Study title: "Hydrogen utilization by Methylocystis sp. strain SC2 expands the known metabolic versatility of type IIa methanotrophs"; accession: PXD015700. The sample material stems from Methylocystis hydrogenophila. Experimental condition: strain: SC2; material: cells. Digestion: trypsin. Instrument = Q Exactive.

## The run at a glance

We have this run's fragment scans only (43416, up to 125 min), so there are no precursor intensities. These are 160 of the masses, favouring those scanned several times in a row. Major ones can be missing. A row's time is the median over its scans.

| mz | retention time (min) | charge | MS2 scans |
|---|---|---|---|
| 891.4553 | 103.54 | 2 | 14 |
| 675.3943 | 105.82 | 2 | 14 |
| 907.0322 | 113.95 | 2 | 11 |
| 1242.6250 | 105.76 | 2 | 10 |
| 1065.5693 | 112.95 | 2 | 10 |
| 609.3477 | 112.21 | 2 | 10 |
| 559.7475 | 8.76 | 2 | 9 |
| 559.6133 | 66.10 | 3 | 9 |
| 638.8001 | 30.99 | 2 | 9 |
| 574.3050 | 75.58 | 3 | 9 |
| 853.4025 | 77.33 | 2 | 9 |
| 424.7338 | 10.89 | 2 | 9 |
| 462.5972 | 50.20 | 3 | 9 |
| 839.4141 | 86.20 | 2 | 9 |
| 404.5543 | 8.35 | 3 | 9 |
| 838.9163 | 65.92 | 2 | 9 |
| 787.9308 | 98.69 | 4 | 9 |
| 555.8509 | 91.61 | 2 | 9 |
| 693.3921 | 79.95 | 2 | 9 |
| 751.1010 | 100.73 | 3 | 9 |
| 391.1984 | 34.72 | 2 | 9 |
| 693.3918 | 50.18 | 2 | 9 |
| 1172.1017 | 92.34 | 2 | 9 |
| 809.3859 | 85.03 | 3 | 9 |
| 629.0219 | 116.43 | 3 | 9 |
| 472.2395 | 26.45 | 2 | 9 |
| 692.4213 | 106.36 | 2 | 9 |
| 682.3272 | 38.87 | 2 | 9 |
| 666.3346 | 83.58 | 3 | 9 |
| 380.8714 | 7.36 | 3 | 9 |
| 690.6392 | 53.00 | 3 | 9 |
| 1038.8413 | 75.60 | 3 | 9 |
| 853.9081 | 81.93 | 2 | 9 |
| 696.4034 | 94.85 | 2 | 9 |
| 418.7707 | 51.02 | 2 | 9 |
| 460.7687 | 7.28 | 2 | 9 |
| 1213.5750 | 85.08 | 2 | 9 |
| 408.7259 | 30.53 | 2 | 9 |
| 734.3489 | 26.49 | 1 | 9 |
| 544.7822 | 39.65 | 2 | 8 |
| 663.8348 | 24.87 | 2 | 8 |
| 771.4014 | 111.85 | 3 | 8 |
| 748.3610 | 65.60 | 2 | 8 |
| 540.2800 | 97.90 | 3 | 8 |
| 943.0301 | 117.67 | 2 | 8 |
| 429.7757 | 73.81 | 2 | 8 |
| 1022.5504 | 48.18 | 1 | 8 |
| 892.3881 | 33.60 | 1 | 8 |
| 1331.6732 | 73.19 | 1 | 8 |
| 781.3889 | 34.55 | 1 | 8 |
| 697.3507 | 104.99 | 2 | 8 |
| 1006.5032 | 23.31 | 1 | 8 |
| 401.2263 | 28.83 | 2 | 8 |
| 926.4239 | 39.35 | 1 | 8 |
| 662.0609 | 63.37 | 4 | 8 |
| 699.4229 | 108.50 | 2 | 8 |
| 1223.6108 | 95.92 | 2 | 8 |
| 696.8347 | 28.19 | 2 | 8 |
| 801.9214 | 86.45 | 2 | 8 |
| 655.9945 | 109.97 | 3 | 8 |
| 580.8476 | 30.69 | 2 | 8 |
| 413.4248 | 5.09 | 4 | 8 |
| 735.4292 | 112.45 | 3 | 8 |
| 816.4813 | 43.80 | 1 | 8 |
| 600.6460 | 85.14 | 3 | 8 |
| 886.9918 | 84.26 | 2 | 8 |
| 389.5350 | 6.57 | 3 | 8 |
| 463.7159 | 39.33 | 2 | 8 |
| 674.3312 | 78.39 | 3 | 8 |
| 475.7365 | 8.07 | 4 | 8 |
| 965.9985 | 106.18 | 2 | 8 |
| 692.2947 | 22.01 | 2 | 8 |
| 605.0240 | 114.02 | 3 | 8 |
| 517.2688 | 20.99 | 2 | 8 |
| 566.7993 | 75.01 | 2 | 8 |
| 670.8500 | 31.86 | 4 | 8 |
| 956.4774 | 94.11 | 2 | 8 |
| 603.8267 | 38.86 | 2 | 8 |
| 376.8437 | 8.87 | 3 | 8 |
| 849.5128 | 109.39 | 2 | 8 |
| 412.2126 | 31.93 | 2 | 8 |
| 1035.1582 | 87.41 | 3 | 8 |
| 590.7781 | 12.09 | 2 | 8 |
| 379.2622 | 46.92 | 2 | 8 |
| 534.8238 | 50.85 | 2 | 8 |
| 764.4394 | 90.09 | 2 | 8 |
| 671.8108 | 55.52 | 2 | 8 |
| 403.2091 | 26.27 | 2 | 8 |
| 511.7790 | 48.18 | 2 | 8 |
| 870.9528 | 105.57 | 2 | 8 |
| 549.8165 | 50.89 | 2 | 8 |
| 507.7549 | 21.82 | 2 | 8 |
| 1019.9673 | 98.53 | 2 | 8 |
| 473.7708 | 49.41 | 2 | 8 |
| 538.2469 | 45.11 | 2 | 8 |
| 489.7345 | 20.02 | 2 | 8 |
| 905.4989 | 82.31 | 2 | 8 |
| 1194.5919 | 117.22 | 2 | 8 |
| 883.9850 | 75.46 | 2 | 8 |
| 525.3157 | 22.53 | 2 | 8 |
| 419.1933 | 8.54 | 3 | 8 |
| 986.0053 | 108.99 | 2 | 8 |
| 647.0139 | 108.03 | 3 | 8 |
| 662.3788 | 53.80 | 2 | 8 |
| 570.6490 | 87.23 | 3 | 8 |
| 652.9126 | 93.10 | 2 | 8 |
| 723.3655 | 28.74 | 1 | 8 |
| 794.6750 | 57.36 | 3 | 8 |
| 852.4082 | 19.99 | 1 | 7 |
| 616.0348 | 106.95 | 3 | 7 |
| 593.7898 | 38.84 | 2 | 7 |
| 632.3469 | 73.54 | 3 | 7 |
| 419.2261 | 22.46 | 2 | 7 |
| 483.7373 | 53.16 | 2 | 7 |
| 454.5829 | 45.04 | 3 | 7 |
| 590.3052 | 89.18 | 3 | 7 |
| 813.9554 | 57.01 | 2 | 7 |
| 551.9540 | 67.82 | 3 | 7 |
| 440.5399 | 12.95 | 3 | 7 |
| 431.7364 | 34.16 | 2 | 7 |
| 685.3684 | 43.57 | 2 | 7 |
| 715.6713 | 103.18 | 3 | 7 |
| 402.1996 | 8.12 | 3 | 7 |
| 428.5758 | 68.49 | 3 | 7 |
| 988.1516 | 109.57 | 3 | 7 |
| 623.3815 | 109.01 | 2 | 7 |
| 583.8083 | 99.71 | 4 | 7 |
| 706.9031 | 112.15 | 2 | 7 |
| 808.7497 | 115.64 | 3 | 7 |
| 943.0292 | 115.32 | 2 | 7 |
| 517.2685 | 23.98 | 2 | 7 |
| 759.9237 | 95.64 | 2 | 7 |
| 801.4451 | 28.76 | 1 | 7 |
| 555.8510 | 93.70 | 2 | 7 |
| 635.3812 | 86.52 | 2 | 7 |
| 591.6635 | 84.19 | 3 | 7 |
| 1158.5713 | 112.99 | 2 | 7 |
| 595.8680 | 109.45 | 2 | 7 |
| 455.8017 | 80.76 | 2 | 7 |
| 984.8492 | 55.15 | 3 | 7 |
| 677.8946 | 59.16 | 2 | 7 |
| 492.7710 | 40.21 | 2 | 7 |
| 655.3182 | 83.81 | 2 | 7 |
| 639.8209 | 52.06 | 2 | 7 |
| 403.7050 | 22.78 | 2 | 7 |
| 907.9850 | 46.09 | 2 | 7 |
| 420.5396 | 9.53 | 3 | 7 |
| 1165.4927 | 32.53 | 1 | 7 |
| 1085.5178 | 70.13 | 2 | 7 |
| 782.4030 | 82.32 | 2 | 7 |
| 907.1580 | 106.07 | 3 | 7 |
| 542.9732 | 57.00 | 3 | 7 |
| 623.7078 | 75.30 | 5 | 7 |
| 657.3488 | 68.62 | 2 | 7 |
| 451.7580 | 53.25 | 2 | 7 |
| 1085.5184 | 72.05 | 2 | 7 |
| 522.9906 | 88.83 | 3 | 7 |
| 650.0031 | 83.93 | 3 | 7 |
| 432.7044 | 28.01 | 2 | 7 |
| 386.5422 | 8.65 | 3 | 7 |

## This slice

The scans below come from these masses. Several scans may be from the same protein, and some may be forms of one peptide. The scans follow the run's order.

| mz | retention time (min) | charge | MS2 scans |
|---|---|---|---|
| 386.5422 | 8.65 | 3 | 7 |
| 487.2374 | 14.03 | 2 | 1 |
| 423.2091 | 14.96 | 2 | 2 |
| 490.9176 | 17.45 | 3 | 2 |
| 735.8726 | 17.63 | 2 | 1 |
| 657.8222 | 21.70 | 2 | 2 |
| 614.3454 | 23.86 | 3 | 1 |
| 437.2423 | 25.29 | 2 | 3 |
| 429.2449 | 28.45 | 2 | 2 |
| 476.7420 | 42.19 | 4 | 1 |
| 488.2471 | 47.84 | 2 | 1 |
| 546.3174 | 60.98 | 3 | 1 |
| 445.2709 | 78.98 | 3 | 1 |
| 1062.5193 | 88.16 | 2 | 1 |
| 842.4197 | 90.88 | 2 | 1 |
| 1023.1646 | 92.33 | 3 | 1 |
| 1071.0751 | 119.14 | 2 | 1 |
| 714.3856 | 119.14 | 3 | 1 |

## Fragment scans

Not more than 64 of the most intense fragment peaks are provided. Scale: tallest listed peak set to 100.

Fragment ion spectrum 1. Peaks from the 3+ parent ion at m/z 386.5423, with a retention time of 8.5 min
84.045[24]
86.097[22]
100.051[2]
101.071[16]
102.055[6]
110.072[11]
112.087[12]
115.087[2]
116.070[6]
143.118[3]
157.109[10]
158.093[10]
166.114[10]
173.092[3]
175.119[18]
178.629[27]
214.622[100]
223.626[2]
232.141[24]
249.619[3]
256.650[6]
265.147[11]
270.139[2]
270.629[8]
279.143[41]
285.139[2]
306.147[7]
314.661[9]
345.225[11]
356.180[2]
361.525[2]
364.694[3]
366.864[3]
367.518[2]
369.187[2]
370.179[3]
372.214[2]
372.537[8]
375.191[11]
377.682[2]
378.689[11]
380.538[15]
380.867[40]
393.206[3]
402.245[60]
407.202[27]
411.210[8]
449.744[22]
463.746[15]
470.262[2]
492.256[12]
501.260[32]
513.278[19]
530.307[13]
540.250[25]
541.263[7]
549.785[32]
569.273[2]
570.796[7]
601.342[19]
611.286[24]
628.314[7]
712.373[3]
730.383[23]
Ions assigned:
- b3++, 214.622
- y4+, 402.245
- b4++, 279.143
- precursor-NH3+++, 380.867
- y9++, 501.260
- b7++, 407.202
- b4-NH3+, 540.250
- y2+, 232.141
- b5-NH3+, 611.286
- E-H2O immonium, 84.045
- y7+, 730.383
- L/I immonium, 86.097
- y5-NH3+, 513.278
- y6+, 601.342
- y1+, 175.119
- Q immonium, 101.071
- precursor-H2O+++, 380.538
- b8++, 463.746
- y5+, 530.307
- R-NH3 immonium, 112.087
- b9++, 492.256
- b6++, 378.689
- y3+, 345.225
- y1-NH3+, 158.093
- b2++, 157.109
- b5++, 314.661
- b3-NH3+, 411.210
- b4-NH3++, 270.629
- b5+, 628.314
- b5-NH3++, 306.147
- E immonium, 102.055
- y7-H2O+, 712.373
- b6-NH3++, 370.179
- b4-H2O++, 270.139
Proposed sequence: RRDEAQGIGR
Probability correct: 0.99
Not ruled out: none in contention

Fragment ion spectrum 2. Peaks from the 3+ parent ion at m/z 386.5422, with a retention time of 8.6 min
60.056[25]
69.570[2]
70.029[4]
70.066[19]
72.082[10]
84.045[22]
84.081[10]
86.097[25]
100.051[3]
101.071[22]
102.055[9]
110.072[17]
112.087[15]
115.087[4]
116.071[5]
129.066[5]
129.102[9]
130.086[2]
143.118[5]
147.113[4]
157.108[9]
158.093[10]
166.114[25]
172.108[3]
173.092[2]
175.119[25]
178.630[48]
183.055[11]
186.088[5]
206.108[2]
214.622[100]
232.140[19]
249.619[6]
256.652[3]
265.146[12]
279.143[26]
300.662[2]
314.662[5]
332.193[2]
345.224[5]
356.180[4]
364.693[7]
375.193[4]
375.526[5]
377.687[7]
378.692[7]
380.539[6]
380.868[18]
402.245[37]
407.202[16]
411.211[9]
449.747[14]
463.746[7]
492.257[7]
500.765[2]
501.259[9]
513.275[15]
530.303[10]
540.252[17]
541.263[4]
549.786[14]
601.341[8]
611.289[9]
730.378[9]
The same precursor as scan 1 and at about the same time. Shared peaks include that scan's y1+, y2+, y3+, y4+, y5+, y6+, y7+ and y9++.
Ions assigned:
- b3++, 214.622
- y4+, 402.245
- b4++, 279.143
- L/I immonium, 86.097
- y1+, 175.119
- Q immonium, 101.071
- E-H2O immonium, 84.045
- y2+, 232.140
- precursor-NH3+++, 380.868
- b4-NH3+, 540.252
- b7++, 407.202
- R-NH3 immonium, 112.087
- y5-NH3+, 513.275
- y1-NH3+, 158.093
- y5+, 530.303
- y7+, 730.378
- E immonium, 102.055
- b3-NH3+, 411.211
- b2++, 157.108
- y9++, 501.259
- b5-NH3+, 611.289
- y6+, 601.341
- b6++, 378.692
- b9++, 492.257
- b8++, 463.746
- precursor-H2O+++, 380.539
- b5++, 314.662
- int(QG), 186.088
- y3+, 345.224
- b3-NH3++, 206.108
Proposed sequence: RRDEAQGIGR
Probability correct: 0.99
Not ruled out: none in contention

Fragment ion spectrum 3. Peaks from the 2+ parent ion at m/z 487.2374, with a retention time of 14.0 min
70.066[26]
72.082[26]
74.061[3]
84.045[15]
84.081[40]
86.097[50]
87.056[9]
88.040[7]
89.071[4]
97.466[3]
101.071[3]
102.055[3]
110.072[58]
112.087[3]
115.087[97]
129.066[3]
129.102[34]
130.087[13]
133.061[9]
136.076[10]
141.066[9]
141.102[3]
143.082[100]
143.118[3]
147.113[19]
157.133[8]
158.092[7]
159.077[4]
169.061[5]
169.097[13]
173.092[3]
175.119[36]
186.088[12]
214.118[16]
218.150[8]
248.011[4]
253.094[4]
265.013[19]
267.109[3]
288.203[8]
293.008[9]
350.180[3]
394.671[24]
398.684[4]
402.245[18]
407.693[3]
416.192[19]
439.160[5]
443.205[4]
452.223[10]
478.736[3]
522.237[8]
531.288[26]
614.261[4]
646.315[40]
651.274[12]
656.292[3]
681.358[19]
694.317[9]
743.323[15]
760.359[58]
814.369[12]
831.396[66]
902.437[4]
Ions assigned:
- b2+, 143.082
- a2+, 115.087
- y7+, 831.396
- y6+, 760.359
- L/I immonium, 86.097
- y5+, 646.315
- y1+, 175.119
- y4+, 531.288
- y3+, 402.245
- b3+, 214.118
- E-H2O immonium, 84.045
- int(AN), 186.088
- y7-NH3+, 814.369
- N immonium, 87.056
- y2+, 288.203
- D immonium, 88.040
- y1-NH3+, 158.092
- y8-NH3++, 443.205
- y8+, 902.437
- E immonium, 102.055
- R-NH3 immonium, 112.087
Proposed sequence: AAANDENLR
Probability correct: 0.99
Not ruled out: none in contention

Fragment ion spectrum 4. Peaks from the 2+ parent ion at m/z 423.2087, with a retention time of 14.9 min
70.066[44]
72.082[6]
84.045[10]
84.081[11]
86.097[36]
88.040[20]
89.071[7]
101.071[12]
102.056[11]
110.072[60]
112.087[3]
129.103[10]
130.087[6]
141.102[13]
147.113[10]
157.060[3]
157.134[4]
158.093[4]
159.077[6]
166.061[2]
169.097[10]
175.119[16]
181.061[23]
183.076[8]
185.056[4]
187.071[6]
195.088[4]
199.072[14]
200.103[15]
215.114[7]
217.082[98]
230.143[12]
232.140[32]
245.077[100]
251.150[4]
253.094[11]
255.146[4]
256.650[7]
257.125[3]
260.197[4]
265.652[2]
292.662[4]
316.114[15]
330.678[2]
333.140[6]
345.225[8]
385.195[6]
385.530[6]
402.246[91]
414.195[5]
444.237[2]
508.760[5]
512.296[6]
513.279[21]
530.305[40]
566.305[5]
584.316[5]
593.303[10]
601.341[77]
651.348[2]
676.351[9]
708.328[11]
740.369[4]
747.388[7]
Against scan 2, the neutral mass is about 312.20 Da lighter. Recurring here: scan 2's y1+, y2+, y3+, y4+, y5+ and y6+.
Ions assigned:
- b2+, 245.077
- a2+, 217.082
- y4+, 402.246
- y6+, 601.341
- y5+, 530.305
- L/I immonium, 86.097
- y2+, 232.140
- y5-NH3+, 513.279
- a1+, 88.040
- y1+, 175.119
- int(AQ), 200.103
- b3+, 316.114
- Q immonium, 101.071
- E immonium, 102.056
- E-H2O immonium, 84.045
- y3+, 345.225
- y2-NH3+, 215.114
- y6-NH3+, 584.316
- y1-NH3+, 158.093
- y6-NH3++, 292.662
- R-NH3 immonium, 112.087
- int(AQG), 257.125
Proposed sequence: DEAQGIGR
Probability correct: 0.99
Not ruled out: none in contention

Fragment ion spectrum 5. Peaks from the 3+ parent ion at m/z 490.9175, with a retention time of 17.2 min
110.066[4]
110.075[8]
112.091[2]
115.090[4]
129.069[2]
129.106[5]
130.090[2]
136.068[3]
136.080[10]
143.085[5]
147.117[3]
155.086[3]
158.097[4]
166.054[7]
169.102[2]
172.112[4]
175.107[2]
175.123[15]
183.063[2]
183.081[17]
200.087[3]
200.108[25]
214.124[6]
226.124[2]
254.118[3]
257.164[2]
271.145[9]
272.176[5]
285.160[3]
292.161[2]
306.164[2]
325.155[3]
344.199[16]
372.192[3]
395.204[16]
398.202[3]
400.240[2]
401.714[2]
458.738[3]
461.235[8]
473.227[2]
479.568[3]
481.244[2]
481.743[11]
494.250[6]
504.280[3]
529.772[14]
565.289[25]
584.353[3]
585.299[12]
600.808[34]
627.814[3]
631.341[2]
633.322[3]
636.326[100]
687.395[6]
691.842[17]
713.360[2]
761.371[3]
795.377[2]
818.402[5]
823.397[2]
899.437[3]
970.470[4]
Ions assigned:
- y12++, 636.326
- y11++, 600.808
- y10++, 565.289
- y13-NH3++, 691.842
- y5++, 344.199
- b5-H2O+, 395.204
- y9++, 529.772
- b3+, 271.145
- y8++, 494.250
- y5+, 687.395
- y8-NH3+, 970.470
- y12-NH3++, 627.814
- y7-NH3+, 899.437
- b4-NH3+, 325.155
- b3-NH3+, 254.118
- y7++, 458.738
- y6++, 401.714
Proposed sequence: AQAAAAANDENLRR
Probability correct: 0.99
Not ruled out: none in contention

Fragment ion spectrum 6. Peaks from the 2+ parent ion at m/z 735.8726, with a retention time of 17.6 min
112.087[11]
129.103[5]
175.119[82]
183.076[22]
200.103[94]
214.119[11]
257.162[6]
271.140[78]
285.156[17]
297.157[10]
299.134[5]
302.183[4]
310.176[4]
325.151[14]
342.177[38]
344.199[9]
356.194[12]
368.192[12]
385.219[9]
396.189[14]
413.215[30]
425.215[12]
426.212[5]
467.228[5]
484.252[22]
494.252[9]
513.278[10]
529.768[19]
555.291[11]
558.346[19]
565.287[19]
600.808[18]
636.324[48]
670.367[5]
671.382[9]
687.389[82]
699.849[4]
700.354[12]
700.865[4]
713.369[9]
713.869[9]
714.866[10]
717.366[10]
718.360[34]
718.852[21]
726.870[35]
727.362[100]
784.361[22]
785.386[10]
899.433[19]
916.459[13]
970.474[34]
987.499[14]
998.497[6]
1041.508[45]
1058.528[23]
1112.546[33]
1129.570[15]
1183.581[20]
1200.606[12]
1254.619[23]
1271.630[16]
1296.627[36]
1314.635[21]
Same neutral mass as scan 5, in a different charge state and at about the same time. Shared peaks include scan 5's b3+, y5+, y8++, y9++, y10++, y11++ and y12++.
Ions assigned:
- precursor-NH3++, 727.362
- b2+, 200.103
- y1+, 175.119
- y5+, 687.389
- b3+, 271.140
- y12++, 636.324
- y9-NH3+, 1041.508
- b4+, 342.177
- b13+, 1296.627
- precursor-H2O++, 726.870
- y8-NH3+, 970.474
- y10-NH3+, 1112.546
- b5+, 413.215
- y12-NH3+, 1254.619
- y9+, 1058.528
- b6+, 484.252
- b2-NH3+, 183.076
- b9+, 784.361
- y11-NH3+, 1183.581
- y4+, 558.346
- y7-NH3+, 899.433
- y10++, 565.287
- y9++, 529.768
- y11++, 600.808
- int(AAAA), 285.156
- y10+, 1129.570
- b4-NH3+, 325.151
- b5-NH3+, 396.189
- y8+, 987.499
- y7+, 916.459
- y13++, 700.354
- y11+, 1200.606
- R-NH3 immonium, 112.087
- int(AAA), 214.119
- b7+, 555.291
- y6-NH3+, 785.386
- int(ENLR), 513.278
- a5+, 385.219
- y8++, 494.252
- b6-NH3+, 467.228
- y5-NH3+, 670.367
Proposed sequence: AQAAAAANDENLRR
Probability correct: 0.99
Not ruled out: none in contention

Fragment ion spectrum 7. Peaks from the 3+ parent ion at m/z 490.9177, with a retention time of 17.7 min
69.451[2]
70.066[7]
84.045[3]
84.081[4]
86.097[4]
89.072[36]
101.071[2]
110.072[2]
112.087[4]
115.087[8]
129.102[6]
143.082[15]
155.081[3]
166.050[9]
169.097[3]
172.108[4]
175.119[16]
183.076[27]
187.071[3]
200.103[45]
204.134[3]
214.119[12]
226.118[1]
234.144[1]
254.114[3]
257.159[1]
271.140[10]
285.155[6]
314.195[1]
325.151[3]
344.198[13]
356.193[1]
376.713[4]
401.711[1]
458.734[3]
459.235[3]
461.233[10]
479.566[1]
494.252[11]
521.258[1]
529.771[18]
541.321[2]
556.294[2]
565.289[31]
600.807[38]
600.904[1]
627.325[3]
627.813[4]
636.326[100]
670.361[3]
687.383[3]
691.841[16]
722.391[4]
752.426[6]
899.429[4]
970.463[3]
Same precursor as scan 5. The peaks in common include scan 5's y5++, y6++, y7++, y8++, y9++, y10++, y11++ and y12++.
Ions assigned:
- y12++, 636.326
- b2+, 200.103
- y11++, 600.807
- y10++, 565.289
- b2-NH3+, 183.076
- y9++, 529.771
- y13-NH3++, 691.841
- y1+, 175.119
- int(AA), 143.082
- y5++, 344.198
- int(AAA), 214.119
- y8++, 494.252
- b3+, 271.140
- int(AA-CO), 115.087
- int(AAAA), 285.155
- L/I immonium, 86.097
- a2+, 172.108
- R-NH3 immonium, 112.087
- y12-NH3++, 627.813
- y7-NH3+, 899.429
- b4-NH3+, 325.151
- y8-NH3+, 970.463
- y5+, 687.383
- E-H2O immonium, 84.045
- b3-NH3+, 254.114
- y12-H2O++, 627.325
- y5-NH3+, 670.361
- y7++, 458.734
- y4-NH3+, 541.321
- Q immonium, 101.071
- y6++, 401.711
- y9-NH3++, 521.258
- y2-NH3+, 314.195
Proposed sequence: AQAAAAANDENLRR
Probability correct: 0.99
Not ruled out: none in contention

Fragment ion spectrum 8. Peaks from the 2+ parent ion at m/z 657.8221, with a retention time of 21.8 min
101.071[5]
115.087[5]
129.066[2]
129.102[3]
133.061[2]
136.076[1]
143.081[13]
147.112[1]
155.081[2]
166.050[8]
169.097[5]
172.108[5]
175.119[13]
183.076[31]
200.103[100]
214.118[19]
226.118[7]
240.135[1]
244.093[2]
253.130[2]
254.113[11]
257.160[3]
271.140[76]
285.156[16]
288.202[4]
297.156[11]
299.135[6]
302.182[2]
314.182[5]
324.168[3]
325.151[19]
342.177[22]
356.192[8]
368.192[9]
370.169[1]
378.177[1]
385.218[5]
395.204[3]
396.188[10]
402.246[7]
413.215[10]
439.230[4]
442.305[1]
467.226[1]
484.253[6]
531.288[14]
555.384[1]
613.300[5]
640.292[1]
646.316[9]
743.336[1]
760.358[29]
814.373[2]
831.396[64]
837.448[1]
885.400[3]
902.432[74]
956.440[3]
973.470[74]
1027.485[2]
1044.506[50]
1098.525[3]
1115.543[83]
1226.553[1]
Compared with scan 6, this peptide measures about 156.10 Da lighter. Shared peaks include scan 6's b2+, b3+, b4+, b5+, b6+ and y1+. Moved by the same mass: that scan's y4+ to 402.246 (y3+ here), y5+ to 531.288 (y4+ here), y7+ to 760.358 (y6+ here), y8+ to 831.396 (y7+ here), y9+ to 902.432 (y8+ here).
Ions assigned:
- b2+, 200.103
- y11+, 1115.543
- b3+, 271.140
- y9+, 973.470
- y8+, 902.432
- y7+, 831.396
- y10+, 1044.506
- b2-NH3+, 183.076
- y6+, 760.358
- b4+, 342.177
- b4-NH3+, 325.151
- int(AAA), 214.118
- int(AAAA), 285.156
- y4+, 531.288
- int(AA), 143.081
- y1+, 175.119
- b3-NH3+, 254.113
- b5-NH3+, 396.188
- b5+, 413.215
- y5+, 646.316
- y3+, 402.246
- b6+, 484.253
- a4+, 314.182
- y3-NH3+, 385.218
- y12-H2O++, 613.300
- Q immonium, 101.071
- int(AA-CO), 115.087
- a2+, 172.108
- y2+, 288.202
- y9-NH3+, 956.440
- y11-NH3+, 1098.525
- b5-H2O+, 395.204
- y8-NH3+, 885.400
- b4-H2O+, 324.168
- b3-H2O+, 253.130
- y10-NH3+, 1027.485
- int(EN), 244.093
- y7-NH3+, 814.373
- b6-NH3+, 467.226
- y6-NH3+, 743.336
Proposed sequence: AQAAAAANDENLR
Probability correct: 0.99
Not ruled out: none in contention

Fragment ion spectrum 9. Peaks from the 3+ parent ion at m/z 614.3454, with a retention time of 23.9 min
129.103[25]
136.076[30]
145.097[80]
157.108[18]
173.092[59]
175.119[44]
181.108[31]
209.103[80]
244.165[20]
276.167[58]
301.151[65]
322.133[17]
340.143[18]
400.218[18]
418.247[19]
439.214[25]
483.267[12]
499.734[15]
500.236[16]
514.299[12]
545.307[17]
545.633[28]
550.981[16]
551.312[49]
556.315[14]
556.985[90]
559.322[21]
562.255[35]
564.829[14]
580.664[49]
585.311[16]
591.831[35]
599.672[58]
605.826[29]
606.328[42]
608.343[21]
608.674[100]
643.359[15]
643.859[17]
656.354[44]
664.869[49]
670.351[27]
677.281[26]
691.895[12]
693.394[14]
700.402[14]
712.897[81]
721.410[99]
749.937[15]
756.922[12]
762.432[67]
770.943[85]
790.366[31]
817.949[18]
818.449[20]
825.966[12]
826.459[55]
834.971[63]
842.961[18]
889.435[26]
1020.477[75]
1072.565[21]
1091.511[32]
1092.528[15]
Ions assigned:
- precursor-NH3+++, 608.674
- y12++, 721.410
- y14+++, 556.985
- y13++, 770.943
- y12-NH3++, 712.897
- a2+, 145.097
- y13-NH3++, 762.432
- b3+, 301.151
- y14++, 834.971
- b2+, 173.092
- y14-NH3++, 826.459
- y11++, 664.869
- y15+++, 580.664
- y1+, 175.119
- y11-NH3++, 656.354
- y10-NH3++, 591.831
- precursor-H2O+++, 608.343
- y7++, 418.247
- b4+, 400.218
- y1-H2O+, 157.108
- y9-NH3++, 556.315
- y9++, 564.829
- y4+, 483.267
- y13+++, 514.299
- y14-H2O++, 825.966
Proposed sequence: TAQVLEAHRPVRPNPR
Probability correct: 0.99
Not ruled out: none in contention
Likely also present: HAMVIDGNDTR (2+), giving b2+ 209.103, y2+ 276.167, b3+ 340.143, b4+ 439.214, y5+ 562.255, y6+ 677.281, y7+ 790.366, y8+ 889.435, y9+ 1020.477, y10+ 1091.511

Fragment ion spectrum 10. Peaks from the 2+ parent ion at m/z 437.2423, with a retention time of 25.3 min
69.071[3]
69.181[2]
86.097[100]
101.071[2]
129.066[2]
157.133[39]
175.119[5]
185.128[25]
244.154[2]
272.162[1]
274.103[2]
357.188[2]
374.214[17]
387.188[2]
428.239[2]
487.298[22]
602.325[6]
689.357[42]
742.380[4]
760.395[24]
Ions assigned:
- L/I immonium, 86.097
- y7+, 689.357
- a2+, 157.133
- b2+, 185.128
- y8+, 760.395
- y5+, 487.298
- y4+, 374.214
- y6+, 602.325
- y1+, 175.119
- y8-H2O+, 742.380
- b4+, 387.188
- int(ASD), 274.103
- int(GA), 129.066
- int(GA-CO), 101.071
- precursor-H2O++, 428.239
- y4-NH3+, 357.188
- y5++, 244.154
- b3+, 272.162
Proposed sequence: IASDLGAAR
Probability correct: 0.99
Not ruled out: none in contention

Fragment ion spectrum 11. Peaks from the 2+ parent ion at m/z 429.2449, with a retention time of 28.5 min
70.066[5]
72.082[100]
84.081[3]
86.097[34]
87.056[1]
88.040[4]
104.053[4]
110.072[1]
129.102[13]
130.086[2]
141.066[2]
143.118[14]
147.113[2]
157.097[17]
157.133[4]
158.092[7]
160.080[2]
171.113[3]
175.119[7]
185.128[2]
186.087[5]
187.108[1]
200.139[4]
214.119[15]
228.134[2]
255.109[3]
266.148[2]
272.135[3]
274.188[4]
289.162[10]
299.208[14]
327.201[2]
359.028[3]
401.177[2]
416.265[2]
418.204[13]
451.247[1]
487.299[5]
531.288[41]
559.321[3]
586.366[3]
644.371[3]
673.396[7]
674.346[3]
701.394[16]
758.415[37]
Ions assigned:
- V immonium, 72.082
- y4+, 531.288
- y7+, 758.415
- L/I immonium, 86.097
- b2+, 157.097
- y6+, 701.394
- b3+, 214.119
- a4+, 299.208
- int(GI-CO), 143.118
- y3+, 418.204
- a2+, 129.102
- y2+, 289.162
- y1-NH3+, 158.092
- y1+, 175.119
- y5+, 644.371
- y2-NH3+, 272.135
- int(GI), 171.113
- b4+, 327.201
- int(GGI), 228.134
- y3-NH3+, 401.177
- y4++, 266.148
- N immonium, 87.056
Proposed sequence: VGGIIENR
Probability correct: 0.99
Not ruled out: none in contention

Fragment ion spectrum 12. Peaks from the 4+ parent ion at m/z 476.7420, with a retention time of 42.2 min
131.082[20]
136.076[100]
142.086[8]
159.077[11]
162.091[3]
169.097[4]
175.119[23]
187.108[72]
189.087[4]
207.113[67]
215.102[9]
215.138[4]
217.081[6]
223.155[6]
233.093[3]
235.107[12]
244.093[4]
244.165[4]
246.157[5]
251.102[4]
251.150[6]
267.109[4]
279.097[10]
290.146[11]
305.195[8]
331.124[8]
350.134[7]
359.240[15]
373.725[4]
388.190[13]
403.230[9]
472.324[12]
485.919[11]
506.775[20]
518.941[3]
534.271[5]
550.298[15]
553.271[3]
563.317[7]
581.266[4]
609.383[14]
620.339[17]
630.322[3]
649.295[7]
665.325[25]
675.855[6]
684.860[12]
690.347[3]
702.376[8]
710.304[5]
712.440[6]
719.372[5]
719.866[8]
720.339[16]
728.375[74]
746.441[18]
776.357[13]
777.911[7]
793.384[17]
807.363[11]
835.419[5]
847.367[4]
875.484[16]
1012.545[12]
Ions assigned:
- Y immonium, 136.076
- y12++, 728.375
- int(VS), 187.108
- a2+, 207.113
- y1+, 175.119
- y8++, 506.775
- y6+, 746.441
- y10++, 620.339
- y7+, 875.484
- y3+, 359.240
- y5+, 609.383
- y4+, 472.324
- b2+, 235.107
- y11++, 684.860
- y8+, 1012.545
- y12+++, 485.919
- int(YD), 279.097
- int(DV), 215.102
- y12-NH3++, 719.866
- y5++, 305.195
- int(SEN), 331.124
- y9++, 563.317
- b3+, 350.134
- y13++, 777.911
- int(SE), 217.081
- int(LH), 251.150
- y11-H2O++, 675.855
- int(LH-CO), 223.155
- y14++, 835.419
- y12-H2O++, 719.372
- y2+, 246.157
- int(YD-CO), 251.102
- int(EN), 244.093
- y6++, 373.725
- int(VS-H2O), 169.097
- int(HE), 267.109
- int(SE-CO), 189.087
- y13+++, 518.941
Proposed sequence: AYDVSENLHEHHILAR
Probability correct: 0.99
Not ruled out: none in contention
Likely also present: SAQDFLDR (2+), giving b2+ 159.077, y2+ 290.146, y3+ 403.230, y4+ 550.298, y5+ 665.325, y6+ 793.384

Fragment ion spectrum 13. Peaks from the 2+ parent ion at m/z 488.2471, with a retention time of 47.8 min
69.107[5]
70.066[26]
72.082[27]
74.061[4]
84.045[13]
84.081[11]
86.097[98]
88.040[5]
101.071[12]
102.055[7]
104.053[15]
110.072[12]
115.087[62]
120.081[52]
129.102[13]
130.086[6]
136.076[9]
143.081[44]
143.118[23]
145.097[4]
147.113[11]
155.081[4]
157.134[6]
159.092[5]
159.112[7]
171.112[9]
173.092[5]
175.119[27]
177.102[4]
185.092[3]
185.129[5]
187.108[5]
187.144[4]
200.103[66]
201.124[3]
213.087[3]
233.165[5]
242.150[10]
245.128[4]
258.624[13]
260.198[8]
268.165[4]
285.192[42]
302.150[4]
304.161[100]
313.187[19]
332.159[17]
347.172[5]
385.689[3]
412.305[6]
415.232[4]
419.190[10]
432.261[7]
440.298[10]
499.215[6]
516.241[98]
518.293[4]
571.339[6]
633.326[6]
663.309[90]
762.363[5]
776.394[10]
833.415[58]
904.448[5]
Ions assigned:
- y2+, 304.161
- y4+, 516.241
- L/I immonium, 86.097
- y5+, 663.309
- b3+, 200.103
- a2+, 115.087
- y7+, 833.415
- F immonium, 120.081
- b2+, 143.081
- a4+, 285.192
- y1+, 175.119
- P immonium, 70.066
- int(GL-CO), 143.118
- b4+, 313.187
- y5++, 332.159
- E-H2O immonium, 84.045
- y4++, 258.624
- y6+, 776.394
- int(AGL), 242.150
- y3+, 419.190
- int(GL), 171.112
- E immonium, 102.055
- y4-NH3+, 499.215
- D immonium, 88.040
- y8+, 904.448
- int(FP), 245.128
- int(GLFP), 415.232
- int(PD), 213.087
- int(PD-CO), 185.092
Proposed sequence: AAGLFPDER
Probability correct: 0.99
Not ruled out: none in contention

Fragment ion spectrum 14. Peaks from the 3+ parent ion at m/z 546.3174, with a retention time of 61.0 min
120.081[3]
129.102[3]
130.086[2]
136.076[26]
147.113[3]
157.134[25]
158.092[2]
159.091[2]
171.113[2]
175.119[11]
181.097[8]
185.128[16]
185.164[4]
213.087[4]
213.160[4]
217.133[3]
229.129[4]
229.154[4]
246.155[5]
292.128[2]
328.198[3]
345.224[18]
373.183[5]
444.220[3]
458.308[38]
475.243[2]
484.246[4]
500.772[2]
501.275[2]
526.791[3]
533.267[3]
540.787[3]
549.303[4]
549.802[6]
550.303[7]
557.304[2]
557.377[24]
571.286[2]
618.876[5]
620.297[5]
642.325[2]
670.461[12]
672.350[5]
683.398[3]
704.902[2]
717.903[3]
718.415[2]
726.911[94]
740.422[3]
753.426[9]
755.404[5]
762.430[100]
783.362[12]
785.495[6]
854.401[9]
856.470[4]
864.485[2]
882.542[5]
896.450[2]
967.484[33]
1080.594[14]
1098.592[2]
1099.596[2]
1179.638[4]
Ions assigned: -
Proposed sequence: unidentified

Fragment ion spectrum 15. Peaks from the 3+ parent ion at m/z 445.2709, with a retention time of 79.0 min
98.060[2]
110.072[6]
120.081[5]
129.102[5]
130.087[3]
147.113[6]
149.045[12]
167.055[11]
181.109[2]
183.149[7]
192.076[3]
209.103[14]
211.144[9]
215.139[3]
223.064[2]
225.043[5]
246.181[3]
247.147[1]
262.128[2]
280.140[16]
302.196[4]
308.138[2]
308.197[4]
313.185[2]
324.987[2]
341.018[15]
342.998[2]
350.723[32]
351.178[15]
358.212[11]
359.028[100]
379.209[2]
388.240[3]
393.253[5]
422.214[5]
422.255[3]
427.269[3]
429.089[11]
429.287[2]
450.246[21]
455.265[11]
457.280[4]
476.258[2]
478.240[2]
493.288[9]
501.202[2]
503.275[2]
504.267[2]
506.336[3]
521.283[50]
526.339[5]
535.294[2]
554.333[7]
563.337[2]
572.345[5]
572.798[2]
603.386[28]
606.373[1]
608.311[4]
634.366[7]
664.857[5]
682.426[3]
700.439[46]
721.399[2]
Ions assigned:
- b6+, 521.283
- y6+, 700.439
- y6++, 350.723
- y5+, 603.386
- b5+, 450.246
- b3+, 280.140
- b4+, 351.178
- b2+, 209.103
- int(PLF), 358.212
- int(PPLF), 455.265
- a6+, 493.288
- int(IP), 211.144
- b7+, 634.366
- int(IP-CO), 183.149
- int(PPLFV), 554.333
- H immonium, 110.072
- y1+, 147.113
- y3+, 393.253
- y1-H2O+, 129.102
- F immonium, 120.081
- y5++, 302.196
- int(PLFV), 457.280
- int(IPP), 308.197
- y1-NH3+, 130.087
- y4+, 506.336
- y2+, 246.181
- int(HAAV), 379.209
- a2+, 181.109
- b6-H2O+, 503.275
- int(AAVA), 313.185
- b3-H2O+, 262.128
- a7+, 606.373
Proposed sequence: AHAAVAIPPLFVK
Probability correct: 0.99
Not ruled out: none in contention

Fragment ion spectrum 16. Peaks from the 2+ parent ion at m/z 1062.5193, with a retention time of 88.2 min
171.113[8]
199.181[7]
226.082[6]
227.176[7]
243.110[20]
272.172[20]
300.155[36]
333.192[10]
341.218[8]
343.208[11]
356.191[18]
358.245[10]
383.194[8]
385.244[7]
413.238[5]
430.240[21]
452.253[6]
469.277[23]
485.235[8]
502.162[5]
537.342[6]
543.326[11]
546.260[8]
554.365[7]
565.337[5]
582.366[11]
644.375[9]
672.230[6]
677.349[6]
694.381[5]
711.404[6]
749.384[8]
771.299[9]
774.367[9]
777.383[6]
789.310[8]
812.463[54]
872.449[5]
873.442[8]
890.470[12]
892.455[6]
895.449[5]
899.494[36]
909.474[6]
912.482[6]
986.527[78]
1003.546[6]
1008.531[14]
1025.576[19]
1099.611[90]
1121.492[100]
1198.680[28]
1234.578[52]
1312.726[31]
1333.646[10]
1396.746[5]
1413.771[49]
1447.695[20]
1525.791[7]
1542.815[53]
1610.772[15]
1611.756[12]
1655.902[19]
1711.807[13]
Ions assigned:
- y9+, 1121.492
- b9-NH3+, 986.527
- y10+, 1234.578
- b3+, 300.155
- y12+, 1447.695
- y13+, 1610.772
- y14+, 1711.807
- b8+, 890.470
- y11+, 1333.646
- y2+, 333.192
- b7-NH3+, 774.367
- b8-NH3+, 873.442
- b2+, 171.113
- y6+, 749.384
- a4+, 385.244
- b6+, 677.349
- b9+, 1003.546
- b4+, 413.238
- int(PC(+57.02)DE), 502.162
- b8-H2O+, 872.449
Proposed sequence: LGEITYNVLPC(+57.02)DESTVWK
Probability correct: 0.99
Not ruled out: none in contention

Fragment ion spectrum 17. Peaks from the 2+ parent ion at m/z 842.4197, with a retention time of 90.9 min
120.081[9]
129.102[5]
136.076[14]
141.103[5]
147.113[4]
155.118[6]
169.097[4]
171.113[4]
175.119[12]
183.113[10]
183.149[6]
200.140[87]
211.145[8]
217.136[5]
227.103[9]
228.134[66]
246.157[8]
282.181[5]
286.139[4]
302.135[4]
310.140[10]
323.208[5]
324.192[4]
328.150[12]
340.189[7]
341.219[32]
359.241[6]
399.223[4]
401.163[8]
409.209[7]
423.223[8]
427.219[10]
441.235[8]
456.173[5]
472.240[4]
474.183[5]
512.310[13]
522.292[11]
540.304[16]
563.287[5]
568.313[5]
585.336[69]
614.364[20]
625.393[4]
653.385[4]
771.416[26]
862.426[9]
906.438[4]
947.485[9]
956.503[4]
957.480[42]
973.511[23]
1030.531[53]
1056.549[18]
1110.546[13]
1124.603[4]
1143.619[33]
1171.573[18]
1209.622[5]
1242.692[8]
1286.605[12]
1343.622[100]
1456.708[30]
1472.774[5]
Ions assigned:
- y12+, 1343.622
- a2+, 200.140
- y5+, 585.336
- b2+, 228.134
- y8+, 957.480
- b3+, 341.219
- y13+, 1456.708
- y6+, 771.416
- y9+, 1056.549
- y10+, 1171.573
- y11+, 1286.605
- y1+, 175.119
- int(PE), 227.103
- y2+, 246.157
- int(PEL), 340.189
- y3+, 359.241
- b3-H2O+, 323.208
- y5-NH3+, 568.313
- int(LIGD), 399.223
- int(IGD), 286.139
- int(IG), 171.113
- b3-NH3+, 324.192
Proposed sequence: NLIGDDVDAWPELAR
Probability correct: 0.99
Not ruled out: none in contention

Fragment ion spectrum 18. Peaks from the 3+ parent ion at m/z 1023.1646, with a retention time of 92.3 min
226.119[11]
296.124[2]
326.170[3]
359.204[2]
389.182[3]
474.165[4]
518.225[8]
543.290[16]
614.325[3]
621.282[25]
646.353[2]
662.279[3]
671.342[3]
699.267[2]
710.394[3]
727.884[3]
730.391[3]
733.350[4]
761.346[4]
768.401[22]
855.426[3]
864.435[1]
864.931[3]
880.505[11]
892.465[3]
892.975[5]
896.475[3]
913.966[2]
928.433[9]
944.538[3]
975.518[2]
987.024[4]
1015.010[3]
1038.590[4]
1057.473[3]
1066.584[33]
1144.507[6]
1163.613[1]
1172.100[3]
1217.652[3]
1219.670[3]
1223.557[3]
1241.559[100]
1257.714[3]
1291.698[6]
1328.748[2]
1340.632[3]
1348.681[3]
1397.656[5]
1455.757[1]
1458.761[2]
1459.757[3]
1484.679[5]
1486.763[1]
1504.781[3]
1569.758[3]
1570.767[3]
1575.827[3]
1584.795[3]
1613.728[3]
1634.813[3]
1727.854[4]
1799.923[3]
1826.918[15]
Ions assigned:
- y12+, 1241.559
- b10+, 1066.584
- y12++, 621.282
- y8+, 768.401
- y5+, 543.290
- b17+, 1826.918
- b9+, 880.505
- int(PQ), 226.119
- y9+, 928.433
- int(PQYE), 518.225
- b12+, 1291.698
- y11+, 1144.507
- y14+, 1397.656
- y15+, 1484.679
- int(PSEC(+57.02)), 474.165
- b16+, 1727.854
- a10+, 1038.590
- int(PQYESG), 662.279
- int(PQY), 389.182
- y10+, 1057.473
- b16-H2O++, 855.426
- b7+, 710.394
- y12-H2O+, 1223.557
- y16+, 1613.728
- y6+, 614.325
- y13+, 1340.632
- y7+, 671.342
- b13++, 727.884
- b16++ M+1, 864.931
- y3+, 359.204
- b12++, 646.353
- b17++, 913.966
- b16++, 864.435
Proposed sequence: GLGFVVHGLWPQYESGVPSEC(+57.02)PGAPSPSR
Probability correct: 0.99
Not ruled out: none in contention

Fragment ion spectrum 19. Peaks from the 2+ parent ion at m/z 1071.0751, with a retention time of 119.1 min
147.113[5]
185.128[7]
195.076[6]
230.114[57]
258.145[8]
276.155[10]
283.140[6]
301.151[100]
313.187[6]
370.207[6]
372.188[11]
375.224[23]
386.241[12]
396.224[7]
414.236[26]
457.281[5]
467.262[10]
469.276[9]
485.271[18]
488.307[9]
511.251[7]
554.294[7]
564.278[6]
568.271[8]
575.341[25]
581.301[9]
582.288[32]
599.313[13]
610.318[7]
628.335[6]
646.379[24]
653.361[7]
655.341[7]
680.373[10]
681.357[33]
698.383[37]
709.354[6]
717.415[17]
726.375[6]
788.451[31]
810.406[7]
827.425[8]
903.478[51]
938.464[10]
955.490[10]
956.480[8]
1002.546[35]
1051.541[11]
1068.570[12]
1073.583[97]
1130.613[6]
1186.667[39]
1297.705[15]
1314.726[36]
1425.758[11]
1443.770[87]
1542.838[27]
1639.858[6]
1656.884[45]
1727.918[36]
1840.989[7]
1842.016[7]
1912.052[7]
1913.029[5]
Ions assigned:
- b3+, 301.151
- y11+, 1073.583
- y14+, 1443.770
- b2+, 230.114
- y9+, 903.478
- y16+, 1656.884
- y12+, 1186.667
- b7+, 698.383
- y13+, 1314.726
- y17+, 1727.918
- y10+, 1002.546
- b7-NH3+, 681.357
- b6-NH3+, 582.288
- y8+, 788.451
- y15+, 1542.838
- b4+, 414.236
- y5+, 575.341
- y6+, 646.379
- y3+, 375.224
- b5+, 485.271
- y7+, 717.415
- y13-NH3+, 1297.705
- b6+, 599.313
- a4+, 386.241
- b10+, 1068.570
- y14-H2O+, 1425.758
- b10-NH3+, 1051.541
- b5-H2O+, 467.262
- b9-NH3+, 938.464
- b9+, 955.490
- y2+, 276.155
- b7-H2O+, 680.373
- y4+, 488.307
- b6-H2O+, 581.301
- b8+, 827.425
- y2-H2O+, 258.145
- b8-NH3+, 810.406
- y19+, 1912.052
- b4-H2O+, 396.224
- y18+, 1840.989
- int(AL), 185.128
- int(QAL), 313.187
- b3-H2O+, 283.140
- int(ALAN), 370.207
- y16-NH3+, 1639.858
- y1+, 147.113
Proposed sequence: TQALANVEQIAVDAAASIVEK
Probability correct: 0.99
Not ruled out: none in contention

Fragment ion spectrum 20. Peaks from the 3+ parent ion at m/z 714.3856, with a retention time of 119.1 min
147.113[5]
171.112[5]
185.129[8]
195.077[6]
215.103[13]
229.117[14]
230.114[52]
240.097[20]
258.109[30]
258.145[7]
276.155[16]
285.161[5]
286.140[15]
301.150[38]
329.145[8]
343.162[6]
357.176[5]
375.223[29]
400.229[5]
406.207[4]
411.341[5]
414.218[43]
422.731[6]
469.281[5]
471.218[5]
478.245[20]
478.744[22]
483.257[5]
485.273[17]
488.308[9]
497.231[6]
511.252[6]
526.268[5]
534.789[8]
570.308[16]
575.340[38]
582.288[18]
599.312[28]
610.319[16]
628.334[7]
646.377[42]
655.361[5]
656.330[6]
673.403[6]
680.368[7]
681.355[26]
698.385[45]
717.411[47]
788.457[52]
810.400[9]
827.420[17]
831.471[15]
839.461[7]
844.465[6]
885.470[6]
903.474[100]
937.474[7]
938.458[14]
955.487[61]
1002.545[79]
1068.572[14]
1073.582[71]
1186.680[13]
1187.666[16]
Same neutral mass as scan 19, in a different charge state and at about the same time. Shared peaks include scan 19's y5+, y6+, y7+, y8+, y9+, y10+, y11+ and y12+.
Ions assigned:
- y9+, 903.474
- y10+, 1002.545
- y11+, 1073.582
- b9+, 955.487
- b2+, 230.114
- y8+, 788.457
- y7+, 717.411
- b7+, 698.385
- y6+, 646.377
- y5+, 575.340
- b3+, 301.150
- int(EQ), 258.109
- y3+, 375.223
- b6+, 599.312
- b7-NH3+, 681.355
- int(EQ-H2O), 240.097
- b6-NH3+, 582.288
- b5+, 485.273
- b8+, 827.420
- y2+, 276.155
- int(AVD), 286.140
- b9-NH3+, 938.458
- int(VE), 229.117
- b10+, 1068.572
- y12+, 1186.680
- int(VD), 215.103
- b8-NH3+, 810.400
- y4+, 488.308
- int(AL), 185.129
- int(DAAA), 329.145
- b9-H2O+, 937.474
- y2-H2O+, 258.145
- b7-H2O+, 680.368
- y9-H2O+, 885.470
- int(NVE), 343.162
- int(NVEQ), 471.218
- int(VEQ), 357.176
- int(AV), 171.112
- y1+, 147.113
Proposed sequence: TQALANVEQIAVDAAASIVEK
Probability correct: 0.99
Not ruled out: none in contention

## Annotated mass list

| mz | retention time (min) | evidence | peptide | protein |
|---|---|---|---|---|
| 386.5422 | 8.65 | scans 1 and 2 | RRDEAQGIGR | atpF |
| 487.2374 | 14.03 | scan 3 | AAANDENLR | atpF |
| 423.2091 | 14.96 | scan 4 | DEAQGIGR | atpF |
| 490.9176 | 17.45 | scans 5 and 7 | AQAAAAANDENLRR | atpF |
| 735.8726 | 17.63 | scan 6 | AQAAAAANDENLRR | atpF |
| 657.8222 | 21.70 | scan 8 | AQAAAAANDENLR | atpF |
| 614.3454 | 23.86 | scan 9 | TAQVLEAHRPVRPNPR | purK |
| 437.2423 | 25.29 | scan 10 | IASDLGAAR | atpF |
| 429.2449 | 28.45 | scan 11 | VGGIIENR | atpF |
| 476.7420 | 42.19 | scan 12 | AYDVSENLHEHHILAR | purK |
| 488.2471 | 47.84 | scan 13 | AAGLFPDER | Ribonuclease T (A0A3G8M470) |
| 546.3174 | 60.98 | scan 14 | unlabelled | - |
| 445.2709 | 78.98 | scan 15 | AHAAVAIPPLFVK | Ribonuclease T (A0A3G8M470) |
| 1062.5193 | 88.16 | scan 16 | LGEITYNVLPC(+57.02)DESTVWK | Uncharacterized protein (A0A3G8MBS7) |
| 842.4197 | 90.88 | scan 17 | NLIGDDVDAWPELAR | purK |
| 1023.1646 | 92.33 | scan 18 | GLGFVVHGLWPQYESGVPSEC(+57.02)PGAPSPSR | Ribonuclease T (A0A3G8M470) |
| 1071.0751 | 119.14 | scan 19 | TQALANVEQIAVDAAASIVEK | atpF |
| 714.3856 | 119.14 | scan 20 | TQALANVEQIAVDAAASIVEK | atpF |

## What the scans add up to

- Scans 1, 2, 3, 4, 5, 6, 7, 8, 10, 11, 19 and 20: 8 peptides of ATP synthase subunit b (atpF, A0ABX6EFS8, Methylocystis rosea). These scans cover residues 82-89, 93-101, 107-130 and 167-187 of its 206 residues.
- Scans 9, 12 and 17: 3 peptides of N5-carboxyaminoimidazole ribonucleotide synthase (purK, A0A3G8MAZ1, Methylocystis rosea). These scans cover residues 81-96, 202-217 and 315-329 of its 358 residues.
- Scans 13, 15 and 18: 3 peptides of Ribonuclease T (EHO51_08335, A0A3G8M470, Methylocystis rosea). These scans cover residues 81-109, 115-123 and 150-162 of its 235 residues.